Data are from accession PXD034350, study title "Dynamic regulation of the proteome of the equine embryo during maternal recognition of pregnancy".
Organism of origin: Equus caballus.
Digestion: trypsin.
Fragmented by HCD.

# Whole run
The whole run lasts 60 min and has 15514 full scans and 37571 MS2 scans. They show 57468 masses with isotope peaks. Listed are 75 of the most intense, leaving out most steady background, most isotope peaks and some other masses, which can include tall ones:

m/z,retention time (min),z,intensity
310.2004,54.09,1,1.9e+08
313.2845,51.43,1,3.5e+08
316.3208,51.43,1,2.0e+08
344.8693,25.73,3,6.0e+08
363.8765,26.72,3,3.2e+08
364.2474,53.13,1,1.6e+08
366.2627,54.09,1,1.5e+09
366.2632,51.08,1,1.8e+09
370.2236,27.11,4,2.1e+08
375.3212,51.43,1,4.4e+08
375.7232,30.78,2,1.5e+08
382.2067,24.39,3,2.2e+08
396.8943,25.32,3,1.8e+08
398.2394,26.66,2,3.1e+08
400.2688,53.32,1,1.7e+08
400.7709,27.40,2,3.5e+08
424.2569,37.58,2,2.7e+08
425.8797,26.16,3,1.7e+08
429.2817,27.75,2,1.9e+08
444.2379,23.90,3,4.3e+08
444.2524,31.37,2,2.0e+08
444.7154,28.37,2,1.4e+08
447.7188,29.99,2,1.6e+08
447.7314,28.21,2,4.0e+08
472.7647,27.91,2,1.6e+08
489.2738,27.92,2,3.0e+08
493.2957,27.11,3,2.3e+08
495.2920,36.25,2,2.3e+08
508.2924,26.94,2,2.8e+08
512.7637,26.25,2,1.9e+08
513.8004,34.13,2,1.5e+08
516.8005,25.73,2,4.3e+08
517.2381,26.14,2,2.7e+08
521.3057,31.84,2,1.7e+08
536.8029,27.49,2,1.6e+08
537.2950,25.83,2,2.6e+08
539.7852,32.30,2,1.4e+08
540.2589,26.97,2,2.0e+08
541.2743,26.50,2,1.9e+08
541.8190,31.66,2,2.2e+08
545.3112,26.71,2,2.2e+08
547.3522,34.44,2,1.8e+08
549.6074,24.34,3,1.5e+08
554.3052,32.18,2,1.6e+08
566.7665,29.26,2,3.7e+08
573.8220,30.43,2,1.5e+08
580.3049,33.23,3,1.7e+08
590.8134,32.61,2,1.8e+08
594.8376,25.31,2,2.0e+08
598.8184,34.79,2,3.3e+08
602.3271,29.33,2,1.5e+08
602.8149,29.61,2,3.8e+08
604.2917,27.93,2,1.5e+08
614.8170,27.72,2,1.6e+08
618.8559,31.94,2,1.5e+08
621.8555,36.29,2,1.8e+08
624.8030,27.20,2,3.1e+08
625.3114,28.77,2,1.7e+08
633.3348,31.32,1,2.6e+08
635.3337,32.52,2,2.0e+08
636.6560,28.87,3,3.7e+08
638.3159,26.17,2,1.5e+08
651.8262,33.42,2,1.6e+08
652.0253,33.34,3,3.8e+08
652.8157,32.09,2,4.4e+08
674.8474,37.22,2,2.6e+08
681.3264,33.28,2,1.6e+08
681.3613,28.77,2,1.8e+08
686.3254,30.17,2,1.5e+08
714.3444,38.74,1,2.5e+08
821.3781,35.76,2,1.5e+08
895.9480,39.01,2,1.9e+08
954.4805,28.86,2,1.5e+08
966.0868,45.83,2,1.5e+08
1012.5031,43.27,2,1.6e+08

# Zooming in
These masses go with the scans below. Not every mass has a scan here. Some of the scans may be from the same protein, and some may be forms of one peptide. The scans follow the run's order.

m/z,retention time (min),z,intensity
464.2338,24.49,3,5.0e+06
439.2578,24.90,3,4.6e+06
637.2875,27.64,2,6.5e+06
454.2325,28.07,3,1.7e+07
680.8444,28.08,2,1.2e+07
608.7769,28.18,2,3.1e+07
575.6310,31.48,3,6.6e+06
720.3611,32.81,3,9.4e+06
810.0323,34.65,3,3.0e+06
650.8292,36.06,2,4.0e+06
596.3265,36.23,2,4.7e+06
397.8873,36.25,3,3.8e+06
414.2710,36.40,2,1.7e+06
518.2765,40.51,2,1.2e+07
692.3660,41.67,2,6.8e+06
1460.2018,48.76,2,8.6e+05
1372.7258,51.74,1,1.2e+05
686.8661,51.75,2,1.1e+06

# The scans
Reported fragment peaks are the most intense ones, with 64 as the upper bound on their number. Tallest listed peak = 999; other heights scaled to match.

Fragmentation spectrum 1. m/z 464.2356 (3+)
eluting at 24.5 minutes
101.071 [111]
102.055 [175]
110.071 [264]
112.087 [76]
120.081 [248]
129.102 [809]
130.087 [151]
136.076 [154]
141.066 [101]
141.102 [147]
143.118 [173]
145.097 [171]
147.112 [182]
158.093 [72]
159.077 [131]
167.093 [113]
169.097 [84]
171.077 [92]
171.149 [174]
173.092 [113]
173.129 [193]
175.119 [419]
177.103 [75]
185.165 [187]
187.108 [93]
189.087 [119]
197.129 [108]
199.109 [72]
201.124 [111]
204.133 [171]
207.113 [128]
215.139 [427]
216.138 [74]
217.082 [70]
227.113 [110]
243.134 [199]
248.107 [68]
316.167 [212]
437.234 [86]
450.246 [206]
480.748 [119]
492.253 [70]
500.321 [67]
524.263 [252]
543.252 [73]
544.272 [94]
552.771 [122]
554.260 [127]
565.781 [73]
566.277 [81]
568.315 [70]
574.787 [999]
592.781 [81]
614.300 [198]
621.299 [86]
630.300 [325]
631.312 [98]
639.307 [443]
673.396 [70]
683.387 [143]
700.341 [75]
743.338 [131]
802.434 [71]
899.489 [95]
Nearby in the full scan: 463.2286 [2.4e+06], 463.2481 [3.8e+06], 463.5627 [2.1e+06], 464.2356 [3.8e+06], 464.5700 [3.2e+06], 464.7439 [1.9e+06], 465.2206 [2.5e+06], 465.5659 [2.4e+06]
Fragment ions: 175.119: y1 +R; 316.167: y5++; 437.234: y7++ +LE; 480.748: y8++ +S; 524.263: y9++ +S; 574.787: y10++ +T; 639.307: y11++ +E; 243.134: b2 +IE; 158.093: y1-NH3; 614.300: y5-NH3; 743.338: y6-NH3; 565.781: y10-H2O++; 566.277: y10-NH3++; 630.300: y11-H2O++; 215.139: a2; 102.055: Imm-E; 112.087: Imm-R-NH3
Putative peptide: IETSSLEGENRR [0.99]
From: Nidogen 2 (NID2, F6VYL1)

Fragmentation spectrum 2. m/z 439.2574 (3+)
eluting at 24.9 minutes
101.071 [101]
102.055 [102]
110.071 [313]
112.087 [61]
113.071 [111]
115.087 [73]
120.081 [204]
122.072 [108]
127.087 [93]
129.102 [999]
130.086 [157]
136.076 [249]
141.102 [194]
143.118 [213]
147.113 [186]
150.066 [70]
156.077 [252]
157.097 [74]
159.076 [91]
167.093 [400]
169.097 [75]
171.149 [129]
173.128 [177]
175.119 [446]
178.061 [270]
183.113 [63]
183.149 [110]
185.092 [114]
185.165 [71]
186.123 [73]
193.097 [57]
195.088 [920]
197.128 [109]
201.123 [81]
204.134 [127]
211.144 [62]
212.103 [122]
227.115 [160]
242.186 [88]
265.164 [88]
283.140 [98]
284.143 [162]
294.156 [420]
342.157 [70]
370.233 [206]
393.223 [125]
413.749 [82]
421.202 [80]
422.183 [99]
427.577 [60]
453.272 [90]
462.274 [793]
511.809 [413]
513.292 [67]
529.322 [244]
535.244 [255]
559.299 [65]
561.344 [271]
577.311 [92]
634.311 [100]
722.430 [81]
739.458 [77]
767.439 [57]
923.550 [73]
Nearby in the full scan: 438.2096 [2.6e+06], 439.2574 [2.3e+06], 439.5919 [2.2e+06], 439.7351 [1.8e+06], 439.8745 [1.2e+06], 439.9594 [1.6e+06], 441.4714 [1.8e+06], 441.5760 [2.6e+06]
Fragment ions: 175.119: y1 +R; 529.322: y4 +PTR; 265.164: y4++; 739.458: y6 +PL; 370.233: y6++; 413.749: y7++ +S; 923.550: y8 +P; 462.274: y8++; 511.809: y9++ +V; 561.344: y10++ +V; 195.088: b2 +GH; 294.156: b3 +V; 393.223: b4 +V; 577.311: b6 +PS; 722.430: y6-NH3; 453.272: y8-H2O++; 559.299: b6-H2O; 167.093: a2; 157.097: PS-CO internal; 183.149: PL-CO internal; 185.092: PS internal; 197.128: VP internal; 211.144: PL internal; 110.071: Imm-H; 112.087: Imm-R-NH3
Putative peptide: GHVVPSPLPTRR [0.99]
From: Calcium regulated heat stable protein 1 (CARHSP1, A0A9L0SDF3)

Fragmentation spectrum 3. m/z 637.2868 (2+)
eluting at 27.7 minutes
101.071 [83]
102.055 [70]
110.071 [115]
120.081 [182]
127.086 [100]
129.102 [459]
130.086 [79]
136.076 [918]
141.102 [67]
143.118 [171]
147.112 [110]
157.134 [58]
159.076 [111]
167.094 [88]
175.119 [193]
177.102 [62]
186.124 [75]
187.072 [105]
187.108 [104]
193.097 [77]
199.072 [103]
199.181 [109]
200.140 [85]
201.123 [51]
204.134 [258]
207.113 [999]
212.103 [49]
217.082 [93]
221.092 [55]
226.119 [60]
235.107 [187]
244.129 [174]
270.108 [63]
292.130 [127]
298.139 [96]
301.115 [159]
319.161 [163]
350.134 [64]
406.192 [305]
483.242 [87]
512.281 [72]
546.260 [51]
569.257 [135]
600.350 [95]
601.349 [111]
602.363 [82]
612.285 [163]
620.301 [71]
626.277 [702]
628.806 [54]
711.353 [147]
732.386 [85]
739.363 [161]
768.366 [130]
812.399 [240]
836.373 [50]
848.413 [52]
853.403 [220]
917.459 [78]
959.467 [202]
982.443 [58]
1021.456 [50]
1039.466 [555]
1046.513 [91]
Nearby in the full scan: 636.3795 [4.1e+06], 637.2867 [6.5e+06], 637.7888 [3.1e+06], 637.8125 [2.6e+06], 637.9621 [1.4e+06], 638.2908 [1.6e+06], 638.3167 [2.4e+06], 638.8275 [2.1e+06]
Fragment ions: 147.112: y1 +K; 319.161: y2 +D[Carbamidomethyl]; 406.192: y3 +S; 569.257: y4 +Y; 626.277: y5 +G; 739.363: y6 +I; 853.403: y7 +N; 982.443: y8 +E; 1039.466: y9 +G; 235.107: b2 +AY; 292.130: b3 +G; 129.102: y1-H2O; 130.086: y1-NH3; 836.373: y7-NH3; 1021.456: y9-H2O; 207.113: a2; 159.076: GE-CO internal; 187.072: GE internal; 193.097: YG-CO internal; 221.092: YG internal; 301.115: GEN internal; 350.134: YGE internal; 102.055: Imm-E; 136.076: Imm-Y
Putative peptide: AYGENIGYSD[Carbamidomethyl]K [0.70] / AYGENIGYSDK[Carbamidomethyl] [0.05]
From: Sodium/potassium-transporting ATPase subunit beta (ATP1B1, F6PN44), if the peptide is right

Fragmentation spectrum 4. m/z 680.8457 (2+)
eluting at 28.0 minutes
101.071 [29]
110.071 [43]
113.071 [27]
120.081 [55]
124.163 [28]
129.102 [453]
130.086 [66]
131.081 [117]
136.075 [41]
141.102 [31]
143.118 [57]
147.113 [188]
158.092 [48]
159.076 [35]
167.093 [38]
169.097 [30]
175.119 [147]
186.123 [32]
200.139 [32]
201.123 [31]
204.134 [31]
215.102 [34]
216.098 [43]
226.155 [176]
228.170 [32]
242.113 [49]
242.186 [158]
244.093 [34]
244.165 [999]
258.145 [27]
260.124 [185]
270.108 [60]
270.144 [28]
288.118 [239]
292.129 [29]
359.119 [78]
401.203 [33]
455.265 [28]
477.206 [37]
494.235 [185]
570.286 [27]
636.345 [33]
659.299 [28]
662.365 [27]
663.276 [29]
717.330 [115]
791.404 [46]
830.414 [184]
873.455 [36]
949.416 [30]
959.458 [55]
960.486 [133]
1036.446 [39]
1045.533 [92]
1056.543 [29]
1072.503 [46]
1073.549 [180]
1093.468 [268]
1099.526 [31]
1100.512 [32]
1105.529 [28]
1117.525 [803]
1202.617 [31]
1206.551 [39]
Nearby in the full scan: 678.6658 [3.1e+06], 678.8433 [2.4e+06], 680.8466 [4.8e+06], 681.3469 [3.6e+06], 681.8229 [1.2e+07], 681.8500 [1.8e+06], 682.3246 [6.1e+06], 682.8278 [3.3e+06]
Fragment ions: 147.113: y1 +K; 244.165: y2 +P; 570.286: y5 +PND; 873.455: y7 +FR; 960.486: y8 +S; 1202.617: y10 +EI; 159.076: b1 +[Carbamidomethyl]-T; 288.118: b2 +E; 401.203: b3 +I; 791.404: b6 +SFR; 1117.525: b9 +PND; 129.102: y1-H2O; 130.086: y1-NH3; 226.155: y2-H2O; 1056.543: y9-NH3; 270.108: b2-H2O; 1099.526: b9-H2O; 131.081: a1; 260.124: a2; 201.123: IS internal; 120.081: Imm-F
Putative peptide: [Carbamidomethyl]-TEISFRPNDPK [0.90]
From: Sodium/potassium-transporting ATPase subunit beta (ATP1B1, F6PN44)

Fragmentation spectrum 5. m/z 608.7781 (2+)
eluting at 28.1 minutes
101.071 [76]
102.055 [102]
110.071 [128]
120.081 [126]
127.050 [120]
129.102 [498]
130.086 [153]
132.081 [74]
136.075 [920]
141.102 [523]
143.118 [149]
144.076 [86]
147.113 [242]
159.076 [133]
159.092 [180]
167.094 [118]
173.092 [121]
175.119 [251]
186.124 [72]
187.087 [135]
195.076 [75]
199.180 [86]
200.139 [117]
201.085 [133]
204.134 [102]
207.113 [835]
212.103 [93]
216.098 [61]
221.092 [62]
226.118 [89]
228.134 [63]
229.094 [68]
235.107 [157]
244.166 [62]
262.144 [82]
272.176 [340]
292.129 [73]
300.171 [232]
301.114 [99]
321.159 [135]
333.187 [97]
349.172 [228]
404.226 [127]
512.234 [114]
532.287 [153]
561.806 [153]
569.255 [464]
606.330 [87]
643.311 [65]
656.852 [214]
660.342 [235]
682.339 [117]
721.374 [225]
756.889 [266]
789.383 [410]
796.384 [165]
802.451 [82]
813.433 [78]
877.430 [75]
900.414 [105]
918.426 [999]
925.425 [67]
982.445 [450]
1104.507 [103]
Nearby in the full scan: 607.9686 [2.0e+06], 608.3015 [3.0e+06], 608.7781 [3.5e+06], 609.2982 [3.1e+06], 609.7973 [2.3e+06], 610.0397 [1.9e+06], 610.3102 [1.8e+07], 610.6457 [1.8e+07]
Fragment ions: 147.113: y1 +K; 349.172: y3 +SD; 512.234: y4 +Y; 569.255: y5 +G; 682.339: y6 +I; 796.384: y7 +N; 925.425: y8 +E; 982.445: y9 +G; 235.107: b2 +AY; 292.129: b3 +G; 129.102: y1-H2O; 130.086: y1-NH3; 207.113: a2; 301.114: GEN internal; 102.055: Imm-E; 136.075: Imm-Y
Putative peptide: AYGENIGYSDK [0.99]
From: Sodium/potassium-transporting ATPase subunit beta (ATP1B1, F6PN44)

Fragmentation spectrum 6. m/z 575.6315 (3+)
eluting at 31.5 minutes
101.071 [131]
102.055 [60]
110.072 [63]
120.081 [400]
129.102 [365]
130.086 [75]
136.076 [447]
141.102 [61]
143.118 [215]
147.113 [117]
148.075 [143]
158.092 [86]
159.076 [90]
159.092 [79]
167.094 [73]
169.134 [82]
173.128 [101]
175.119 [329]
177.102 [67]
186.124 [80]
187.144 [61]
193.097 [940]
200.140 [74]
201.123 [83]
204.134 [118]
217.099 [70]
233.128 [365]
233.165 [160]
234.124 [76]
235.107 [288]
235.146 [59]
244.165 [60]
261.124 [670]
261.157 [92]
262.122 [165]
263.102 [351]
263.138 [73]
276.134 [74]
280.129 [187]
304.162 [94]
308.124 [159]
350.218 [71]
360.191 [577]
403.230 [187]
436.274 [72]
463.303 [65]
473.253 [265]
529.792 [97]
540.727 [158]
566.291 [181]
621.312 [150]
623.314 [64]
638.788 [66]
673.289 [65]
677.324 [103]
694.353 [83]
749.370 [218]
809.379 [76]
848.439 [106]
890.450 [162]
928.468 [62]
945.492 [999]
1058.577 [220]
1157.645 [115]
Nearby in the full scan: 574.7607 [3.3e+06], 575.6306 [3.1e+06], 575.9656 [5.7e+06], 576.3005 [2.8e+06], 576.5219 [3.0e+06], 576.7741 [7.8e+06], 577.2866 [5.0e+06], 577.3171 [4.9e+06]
Fragment ions: 175.119: y1 +R; 621.312: y5; 749.370: y6 +Q; 848.439: y7 +V; 945.492: y8 +P; 473.253: y8++; 1058.577: y9 +L; 529.792: y9++; 1157.645: y10 +V; 308.124: b2 +[Carbamidomethyl]-YS; 158.092: y1-NH3; 928.468: y8-NH3; 193.097: a1; 280.129: a2; 360.191: PYV internal; 101.071: Imm-Q; 136.076: Imm-Y
Putative peptide: [Carbamidomethyl]-YSPYVLPVQC[Carbamidomethyl]TGKR [0.70]
From: Sodium/potassium-transporting ATPase subunit beta (ATP1B1, F6PN44), if the peptide is right

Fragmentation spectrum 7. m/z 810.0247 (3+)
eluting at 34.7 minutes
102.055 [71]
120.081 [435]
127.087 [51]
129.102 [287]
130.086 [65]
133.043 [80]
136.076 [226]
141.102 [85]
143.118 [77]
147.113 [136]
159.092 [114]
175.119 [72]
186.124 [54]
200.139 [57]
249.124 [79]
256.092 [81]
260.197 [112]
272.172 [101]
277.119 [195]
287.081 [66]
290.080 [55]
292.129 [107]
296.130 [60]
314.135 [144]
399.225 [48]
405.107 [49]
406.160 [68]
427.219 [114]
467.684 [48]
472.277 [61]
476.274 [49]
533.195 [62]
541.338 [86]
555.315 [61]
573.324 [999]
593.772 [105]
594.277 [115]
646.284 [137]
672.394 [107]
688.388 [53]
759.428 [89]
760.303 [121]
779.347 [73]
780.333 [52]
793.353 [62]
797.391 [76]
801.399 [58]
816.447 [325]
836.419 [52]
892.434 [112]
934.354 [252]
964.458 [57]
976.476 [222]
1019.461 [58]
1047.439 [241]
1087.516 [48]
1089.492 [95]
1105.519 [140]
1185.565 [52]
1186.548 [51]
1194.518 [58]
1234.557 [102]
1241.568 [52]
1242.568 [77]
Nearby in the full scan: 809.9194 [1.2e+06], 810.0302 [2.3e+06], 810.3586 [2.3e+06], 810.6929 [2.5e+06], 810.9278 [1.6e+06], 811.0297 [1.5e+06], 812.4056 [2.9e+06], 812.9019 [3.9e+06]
Fragment ions: none
Putative peptide: no reliable match

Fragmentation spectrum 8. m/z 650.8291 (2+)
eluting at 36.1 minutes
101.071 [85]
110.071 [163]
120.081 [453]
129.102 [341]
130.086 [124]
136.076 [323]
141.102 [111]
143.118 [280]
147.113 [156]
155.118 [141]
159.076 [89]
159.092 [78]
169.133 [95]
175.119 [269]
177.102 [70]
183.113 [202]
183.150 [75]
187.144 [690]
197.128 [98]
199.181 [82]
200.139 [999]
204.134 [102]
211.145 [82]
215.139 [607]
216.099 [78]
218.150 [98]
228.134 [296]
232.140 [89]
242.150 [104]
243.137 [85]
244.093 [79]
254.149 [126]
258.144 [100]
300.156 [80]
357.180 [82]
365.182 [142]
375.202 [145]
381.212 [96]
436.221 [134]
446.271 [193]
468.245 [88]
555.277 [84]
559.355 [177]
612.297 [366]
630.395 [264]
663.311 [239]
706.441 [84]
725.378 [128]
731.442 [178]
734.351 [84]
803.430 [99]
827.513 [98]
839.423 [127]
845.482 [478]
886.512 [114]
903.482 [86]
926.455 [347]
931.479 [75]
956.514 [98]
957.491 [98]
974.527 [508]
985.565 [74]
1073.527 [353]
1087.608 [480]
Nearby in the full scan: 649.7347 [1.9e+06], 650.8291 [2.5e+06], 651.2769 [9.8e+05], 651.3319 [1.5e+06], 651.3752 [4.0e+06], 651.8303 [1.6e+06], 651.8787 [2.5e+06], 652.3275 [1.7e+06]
Fragment ions: 147.113: y1 +K; 218.150: y2 +A; 381.212: y3 +Y; 468.245: y4 +S; 555.277: y5 +S; 612.297: y6 +G; 725.378: y7 +L; 839.423: y8 +N; 926.455: y9 +S; 1073.527: y10 +F; 228.134: b2 +NL; 375.202: b3 +F; 129.102: y1-H2O; 130.086: y1-NH3; 200.139: a2; 258.144: LGS internal; 120.081: Imm-F; 136.076: Imm-Y
Putative peptide: NLFSNLGSSYAK [0.99]
From: FAM3 metabolism regulating signaling molecule D (FAM3D, F7B5J2)
Apparently also in the isolation window: TLLENTAITIGR/2 at m/z 651.37, with 175.119: y1; 215.139: b2; 232.140: y2; 446.271: y4; 559.355: y5; 630.395: y6; 731.442: y7; 845.482: y8; 974.527: y9; 1087.608: y10

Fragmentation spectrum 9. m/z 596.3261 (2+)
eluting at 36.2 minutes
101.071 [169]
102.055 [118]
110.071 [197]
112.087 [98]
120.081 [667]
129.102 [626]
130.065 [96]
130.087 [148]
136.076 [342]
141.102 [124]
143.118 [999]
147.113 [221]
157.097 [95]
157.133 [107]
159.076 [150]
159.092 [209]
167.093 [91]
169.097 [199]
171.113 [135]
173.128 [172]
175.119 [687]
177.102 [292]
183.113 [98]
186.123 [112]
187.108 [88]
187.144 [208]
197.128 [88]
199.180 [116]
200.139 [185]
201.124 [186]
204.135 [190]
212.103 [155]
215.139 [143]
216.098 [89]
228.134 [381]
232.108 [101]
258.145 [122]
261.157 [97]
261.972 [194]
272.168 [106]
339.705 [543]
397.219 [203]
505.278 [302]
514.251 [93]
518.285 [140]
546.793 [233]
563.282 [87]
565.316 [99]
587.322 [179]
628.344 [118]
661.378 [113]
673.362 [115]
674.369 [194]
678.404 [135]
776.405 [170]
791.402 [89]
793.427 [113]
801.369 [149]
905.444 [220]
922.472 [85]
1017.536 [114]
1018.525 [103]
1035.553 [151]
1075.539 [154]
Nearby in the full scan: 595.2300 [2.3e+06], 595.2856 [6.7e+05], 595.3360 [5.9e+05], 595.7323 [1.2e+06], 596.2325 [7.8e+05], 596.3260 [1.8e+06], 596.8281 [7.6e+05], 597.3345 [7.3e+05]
Fragment ions: 175.119: y1 +R; 565.316: y4 +FSR; 678.404: y5 +I; 339.705: y5++; 793.427: y6 +D; 397.219: y6++; 922.472: y7 +E; 1035.553: y8 +I; 518.285: y8++; 546.793: y9++ +G; 157.097: b2 +VG; 514.251: b5 +IED; 1017.536: b9; 661.378: y5-NH3; 776.405: y6-NH3; 905.444: y7-NH3; 1018.525: y8-NH3; 1075.539: y9-NH3; 129.102: a2; 587.322: precursor-H2O++; 102.055: Imm-E; 112.087: Imm-R-NH3; 120.081: Imm-F
Putative peptide: VGIEDIFSRR [0.99]
From: Uterine serpin (D5SHI5)

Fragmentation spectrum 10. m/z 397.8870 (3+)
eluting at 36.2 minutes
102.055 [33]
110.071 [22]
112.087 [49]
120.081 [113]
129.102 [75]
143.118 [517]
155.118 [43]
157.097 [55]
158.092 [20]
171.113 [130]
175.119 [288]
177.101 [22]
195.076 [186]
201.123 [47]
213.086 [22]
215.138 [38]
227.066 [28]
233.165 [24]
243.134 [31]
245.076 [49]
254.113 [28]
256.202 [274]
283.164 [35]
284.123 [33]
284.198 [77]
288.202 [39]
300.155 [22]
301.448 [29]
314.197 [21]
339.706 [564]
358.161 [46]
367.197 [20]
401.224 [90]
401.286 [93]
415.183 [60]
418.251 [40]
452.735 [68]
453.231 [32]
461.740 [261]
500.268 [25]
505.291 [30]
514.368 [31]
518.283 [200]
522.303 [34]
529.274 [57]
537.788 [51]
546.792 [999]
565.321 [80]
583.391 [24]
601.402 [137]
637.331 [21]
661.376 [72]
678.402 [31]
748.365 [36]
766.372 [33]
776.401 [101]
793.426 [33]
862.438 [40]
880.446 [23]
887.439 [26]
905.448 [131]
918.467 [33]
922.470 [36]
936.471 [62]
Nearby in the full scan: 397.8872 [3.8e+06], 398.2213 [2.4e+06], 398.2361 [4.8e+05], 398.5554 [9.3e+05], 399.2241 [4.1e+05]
The same neutral mass as scan 9, in a different charge state and at about the same time. Recurring here: that scan's y1, y4, y5, y5++, y6, y7, y8++ and y9++.
Fragment ions: 175.119: y1 +R; 418.251: y3 +SR; 565.321: y4 +F; 283.164: y4++; 678.402: y5 +I; 339.706: y5++; 793.426: y6 +D; 922.470: y7 +E; 461.740: y7++; 518.283: y8++ +I; 546.792: y9++ +G; 157.097: b2 +VG; 158.092: y1-NH3; 401.224: y3-NH3; 661.376: y5-NH3; 776.401: y6-NH3; 905.448: y7-NH3; 452.735: y7-H2O++; 453.231: y7-NH3++; 537.788: y9-H2O++; 500.268: b9-H2O++; 129.102: a2; 143.118: GI-CO internal; 171.113: GI internal; 215.138: IE-CO internal; 227.066: ED-H2O internal; 243.134: IE internal; 245.076: ED internal; 300.155: GIE internal; 358.161: IED internal; 415.183: GIED internal; 102.055: Imm-E; 112.087: Imm-R-NH3; 120.081: Imm-F
Putative peptide: VGIEDIFSRR [0.99]
From: Uterine serpin (D5SHI5)

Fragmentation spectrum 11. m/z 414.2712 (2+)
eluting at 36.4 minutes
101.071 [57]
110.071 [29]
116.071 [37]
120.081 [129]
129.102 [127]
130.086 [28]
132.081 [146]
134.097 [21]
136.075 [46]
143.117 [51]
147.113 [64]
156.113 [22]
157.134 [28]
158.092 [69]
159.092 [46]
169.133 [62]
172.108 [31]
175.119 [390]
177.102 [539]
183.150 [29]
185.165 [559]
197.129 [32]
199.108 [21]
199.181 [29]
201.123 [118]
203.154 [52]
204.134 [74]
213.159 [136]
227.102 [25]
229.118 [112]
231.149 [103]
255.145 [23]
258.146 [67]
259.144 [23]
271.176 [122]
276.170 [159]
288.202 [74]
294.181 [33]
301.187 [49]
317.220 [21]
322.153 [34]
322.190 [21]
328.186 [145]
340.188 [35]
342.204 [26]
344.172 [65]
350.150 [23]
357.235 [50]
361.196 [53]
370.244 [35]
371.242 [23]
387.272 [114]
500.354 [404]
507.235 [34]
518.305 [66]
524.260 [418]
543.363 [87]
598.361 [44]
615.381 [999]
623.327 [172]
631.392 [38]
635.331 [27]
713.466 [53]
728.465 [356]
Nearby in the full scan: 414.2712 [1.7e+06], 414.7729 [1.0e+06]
Fragment ions: 175.119: y1 +R; 288.202: y2 +L; 387.272: y3 +V; 500.354: y4 +L; 615.381: y5 +D; 728.465: y6 +L; 213.159: b2 +VL; 328.186: b3 +D; 158.092: y1-NH3; 271.176: y2-NH3; 370.244: y3-NH3; 598.361: y5-NH3; 185.165: a2; 201.123: LD-CO internal; 229.118: LD internal; 342.204: LDL internal
Putative peptide: VLDLVLR [0.95]
From: Clustered mitochondria protein homolog (CLUH, A0A9L0RF78)

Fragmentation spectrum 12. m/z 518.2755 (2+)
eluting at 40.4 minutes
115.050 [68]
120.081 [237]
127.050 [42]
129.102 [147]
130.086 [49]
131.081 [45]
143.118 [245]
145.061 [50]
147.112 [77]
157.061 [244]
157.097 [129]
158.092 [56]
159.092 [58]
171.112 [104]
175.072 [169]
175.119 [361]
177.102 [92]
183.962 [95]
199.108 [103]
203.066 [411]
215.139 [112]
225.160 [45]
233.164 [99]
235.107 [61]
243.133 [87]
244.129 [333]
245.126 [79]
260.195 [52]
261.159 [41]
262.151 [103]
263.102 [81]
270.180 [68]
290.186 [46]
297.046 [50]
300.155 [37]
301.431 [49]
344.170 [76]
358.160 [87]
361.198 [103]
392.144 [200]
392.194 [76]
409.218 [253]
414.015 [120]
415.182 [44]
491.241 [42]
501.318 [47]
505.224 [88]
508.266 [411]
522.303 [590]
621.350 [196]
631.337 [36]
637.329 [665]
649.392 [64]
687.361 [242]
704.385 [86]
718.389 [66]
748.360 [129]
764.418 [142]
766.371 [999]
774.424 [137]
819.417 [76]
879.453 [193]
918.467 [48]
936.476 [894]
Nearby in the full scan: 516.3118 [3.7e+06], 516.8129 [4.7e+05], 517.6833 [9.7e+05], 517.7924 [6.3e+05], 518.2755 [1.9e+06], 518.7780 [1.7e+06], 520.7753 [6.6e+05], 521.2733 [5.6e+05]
Relative to scan 9, this peptide measures about 156.10 Da lighter. Recurring here: scan 9's b2 and y1. Moved by the same mass: scan 9's y4 to 409.218 (y3 here), y5 to 522.303 (y4 here), y6 to 637.329 (y5 here), y7 to 766.371 (y6 here), y8 to 879.453 (y7 here).
Fragment ions: 175.119: y1 +R; 262.151: y2 +S; 409.218: y3 +F; 522.303: y4 +I; 637.329: y5 +D; 766.371: y6 +E; 879.453: y7 +I; 936.476: y8 +G; 157.097: b2 +VG; 270.180: b3 +I; 158.092: y1-NH3; 245.126: y2-NH3; 392.194: y3-NH3; 748.360: y6-H2O; 918.467: y8-H2O; 129.102: a2; 143.118: GI-CO internal; 171.112: GI internal; 215.139: IE-CO internal; 233.164: IF-CO internal; 235.107: FS internal; 243.133: IE internal; 261.159: IF internal; 300.155: GIE internal; 358.160: IED internal; 415.182: GIED internal; 120.081: Imm-F
Putative peptide: VGIEDIFSR [0.99]
From: Uterine serpin (D5SHI5)

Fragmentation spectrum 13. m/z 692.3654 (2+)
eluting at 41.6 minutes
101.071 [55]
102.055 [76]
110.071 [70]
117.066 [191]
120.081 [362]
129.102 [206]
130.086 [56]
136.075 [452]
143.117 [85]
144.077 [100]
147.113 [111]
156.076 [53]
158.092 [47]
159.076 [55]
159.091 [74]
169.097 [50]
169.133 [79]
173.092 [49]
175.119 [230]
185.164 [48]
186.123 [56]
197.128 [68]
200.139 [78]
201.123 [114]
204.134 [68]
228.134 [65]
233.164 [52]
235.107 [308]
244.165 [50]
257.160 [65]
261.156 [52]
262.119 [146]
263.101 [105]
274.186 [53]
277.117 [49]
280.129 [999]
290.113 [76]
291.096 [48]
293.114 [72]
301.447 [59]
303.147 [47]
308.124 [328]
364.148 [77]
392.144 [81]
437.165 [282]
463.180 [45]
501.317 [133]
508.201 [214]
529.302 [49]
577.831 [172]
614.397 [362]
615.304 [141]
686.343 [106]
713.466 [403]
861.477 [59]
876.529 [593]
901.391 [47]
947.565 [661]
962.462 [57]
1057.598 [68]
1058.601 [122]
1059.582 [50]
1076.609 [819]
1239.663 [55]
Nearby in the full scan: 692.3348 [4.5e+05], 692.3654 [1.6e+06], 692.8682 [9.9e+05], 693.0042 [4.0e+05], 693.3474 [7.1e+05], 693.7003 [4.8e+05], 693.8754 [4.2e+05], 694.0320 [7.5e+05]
Fragment ions: 175.119: y1 +R; 274.186: y2 +V; 501.317: y4 +NI; 614.397: y5 +L; 713.466: y6 +V; 876.529: y7 +Y; 947.565: y8 +A; 1076.609: y9 +E; 1239.663: y10 +Y; 308.124: b2 +[Carbamidomethyl]-SY; 437.165: b3 +E; 508.201: b4 +A; 158.092: y1-NH3; 257.160: y2-NH3; 1058.601: y9-H2O; 1059.582: y9-NH3; 290.113: b2-H2O; 117.066: a1; 280.129: a2; 200.139: LN-CO internal; 228.134: LN internal; 235.107: AY internal; 293.114: YE internal; 364.148: YEA internal; 102.055: Imm-E; 136.075: Imm-Y
Putative peptide: [Carbamidomethyl]-SYEAYVLNIVR [0.80]
From: Sodium/potassium-transporting ATPase subunit beta (ATP1B1, F6PN44), if the peptide is right

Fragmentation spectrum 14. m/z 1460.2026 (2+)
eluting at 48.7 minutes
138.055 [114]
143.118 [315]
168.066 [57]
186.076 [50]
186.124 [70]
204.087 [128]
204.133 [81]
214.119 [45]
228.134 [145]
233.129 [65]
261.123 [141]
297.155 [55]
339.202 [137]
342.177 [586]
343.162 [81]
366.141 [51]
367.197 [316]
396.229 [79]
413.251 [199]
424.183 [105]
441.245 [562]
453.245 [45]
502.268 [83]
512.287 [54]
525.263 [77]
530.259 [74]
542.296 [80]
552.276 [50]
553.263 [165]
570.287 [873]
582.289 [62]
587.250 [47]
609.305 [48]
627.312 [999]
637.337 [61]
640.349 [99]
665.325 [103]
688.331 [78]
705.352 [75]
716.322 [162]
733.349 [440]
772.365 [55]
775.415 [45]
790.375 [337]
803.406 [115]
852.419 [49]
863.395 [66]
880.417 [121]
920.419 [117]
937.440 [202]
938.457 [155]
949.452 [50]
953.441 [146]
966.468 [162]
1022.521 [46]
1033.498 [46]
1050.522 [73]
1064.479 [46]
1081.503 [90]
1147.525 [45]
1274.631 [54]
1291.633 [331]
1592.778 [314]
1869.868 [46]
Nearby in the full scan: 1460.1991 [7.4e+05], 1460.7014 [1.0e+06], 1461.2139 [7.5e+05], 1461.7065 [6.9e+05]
Fragment ions: 204.133: y2 +GK; 367.197: y3 +Y; 530.259: y4 +Y; 627.312: y5 +P; 790.375: y6 +Y; 953.441: y7 +Y; 1081.503: y8 +Q; 1291.633: y10 +PL; 1592.778: y13 +PGF; 1869.868: y16 +GGY; 228.134: b2 +[Carbamidomethyl]-IG; 342.177: b3 +N; 441.245: b4 +V; 570.287: b5 +E; 733.349: b6 +Y; 880.417: b7 +F; 937.440: b8 +G; 1050.522: b9 +L; 186.124: y2-H2O; 1064.479: y8-NH3; 552.276: b5-H2O; 553.263: b5-NH3; 716.322: b6-NH3; 863.395: b7-NH3; 920.419: b8-NH3; 1033.498: b9-NH3; 143.118: a1; 413.251: a4; 542.296: a5; 705.352: a6; 852.419: a7; 214.119: NV internal; 233.129: YP-CO internal; 261.123: YP internal; 339.202: PLQ internal; 343.162: NVE internal; 424.183: YYP internal; 502.268: PLQY internal; 512.287: PGFPL internal; 587.250: YYPY internal; 640.349: PGFPLQ internal; 665.325: PLQYY internal
Putative peptide: [Carbamidomethyl]-IGNVEYFGLGGYPGFPLQYYPYYGK [0.75]
From: Sodium/potassium-transporting ATPase subunit beta (ATP1B1, F6PN44), if the peptide is right

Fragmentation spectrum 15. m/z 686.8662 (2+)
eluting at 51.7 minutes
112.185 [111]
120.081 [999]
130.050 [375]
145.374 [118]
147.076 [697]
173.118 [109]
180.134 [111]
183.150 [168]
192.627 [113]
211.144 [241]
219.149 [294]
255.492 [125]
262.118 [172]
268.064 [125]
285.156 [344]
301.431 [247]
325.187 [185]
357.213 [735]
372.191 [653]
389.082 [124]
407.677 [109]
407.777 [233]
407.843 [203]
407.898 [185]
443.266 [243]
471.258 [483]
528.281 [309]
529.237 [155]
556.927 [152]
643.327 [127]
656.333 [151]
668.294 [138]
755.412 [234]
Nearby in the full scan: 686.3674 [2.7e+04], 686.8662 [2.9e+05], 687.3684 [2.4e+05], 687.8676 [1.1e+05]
Fragment ions: 147.076: y1 +Q; 357.213: y3 +PL; 372.191: b3 +[Gln->pyro-Glu]-QLF; 471.258: b4 +V; 528.281: b5 +G; 656.333: b6 +Q; 755.412: b7 +V; 130.050: y1-NH3; 443.266: a4; 183.150: PL-CO internal; 211.144: PL internal; 262.118: FN internal; 285.156: VGQ internal; 325.187: NPL internal; 120.081: Imm-F
Putative peptide: [Gln->pyro-Glu]-QLFVGQVFNPLQ [0.99]
From: Uterine serpin (D5SHI5)

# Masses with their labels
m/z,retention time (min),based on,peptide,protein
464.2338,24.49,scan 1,IETSSLEGENRR,NID2
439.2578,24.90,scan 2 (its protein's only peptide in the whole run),GHVVPSPLPTRR,CARHSP1 (rests on one peptide)
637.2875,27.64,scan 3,AYGENIGYSD[Carbamidomethyl]K (uncertain),"ATP1B1, if the peptide is right"
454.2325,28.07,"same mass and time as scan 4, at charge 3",[Carbamidomethyl]-TEISFRPNDPK,ATP1B1
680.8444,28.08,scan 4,[Carbamidomethyl]-TEISFRPNDPK,ATP1B1
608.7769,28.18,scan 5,AYGENIGYSDK,ATP1B1
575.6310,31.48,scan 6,[Carbamidomethyl]-YSPYVLPVQC[Carbamidomethyl]TGKR (uncertain),"ATP1B1, if the peptide is right"
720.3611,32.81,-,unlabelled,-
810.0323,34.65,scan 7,unlabelled,-
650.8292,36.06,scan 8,NLFSNLGSSYAK,FAM3D
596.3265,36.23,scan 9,VGIEDIFSRR,Uterine serpin (D5SHI5)
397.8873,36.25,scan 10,VGIEDIFSRR,Uterine serpin (D5SHI5)
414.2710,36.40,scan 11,VLDLVLR,CLUH
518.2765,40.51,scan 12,VGIEDIFSR,Uterine serpin (D5SHI5)
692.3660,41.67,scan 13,[Carbamidomethyl]-SYEAYVLNIVR (uncertain),"ATP1B1, if the peptide is right"
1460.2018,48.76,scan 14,[Carbamidomethyl]-IGNVEYFGLGGYPGFPLQYYPYYGK (uncertain),"ATP1B1, if the peptide is right"
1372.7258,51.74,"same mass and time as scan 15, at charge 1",[Gln->pyro-Glu]-QLFVGQVFNPLQ,Uterine serpin (D5SHI5)
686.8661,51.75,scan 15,[Gln->pyro-Glu]-QLFVGQVFNPLQ,Uterine serpin (D5SHI5)

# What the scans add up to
- Scans 4 and 5: 2 peptides of Sodium/potassium-transporting ATPase subunit beta (ATP1B1, F6PN44). These scans cover residues 86-96 and 278-288 of its 303 residues. Scans 3, 6, 13 and 14 may belong here too.
- Scans 9, 10, 12 and 15: 3 peptides of Uterine serpin (D5SHI5). These scans cover residues 329-338 and 410-421 of its 421 residues.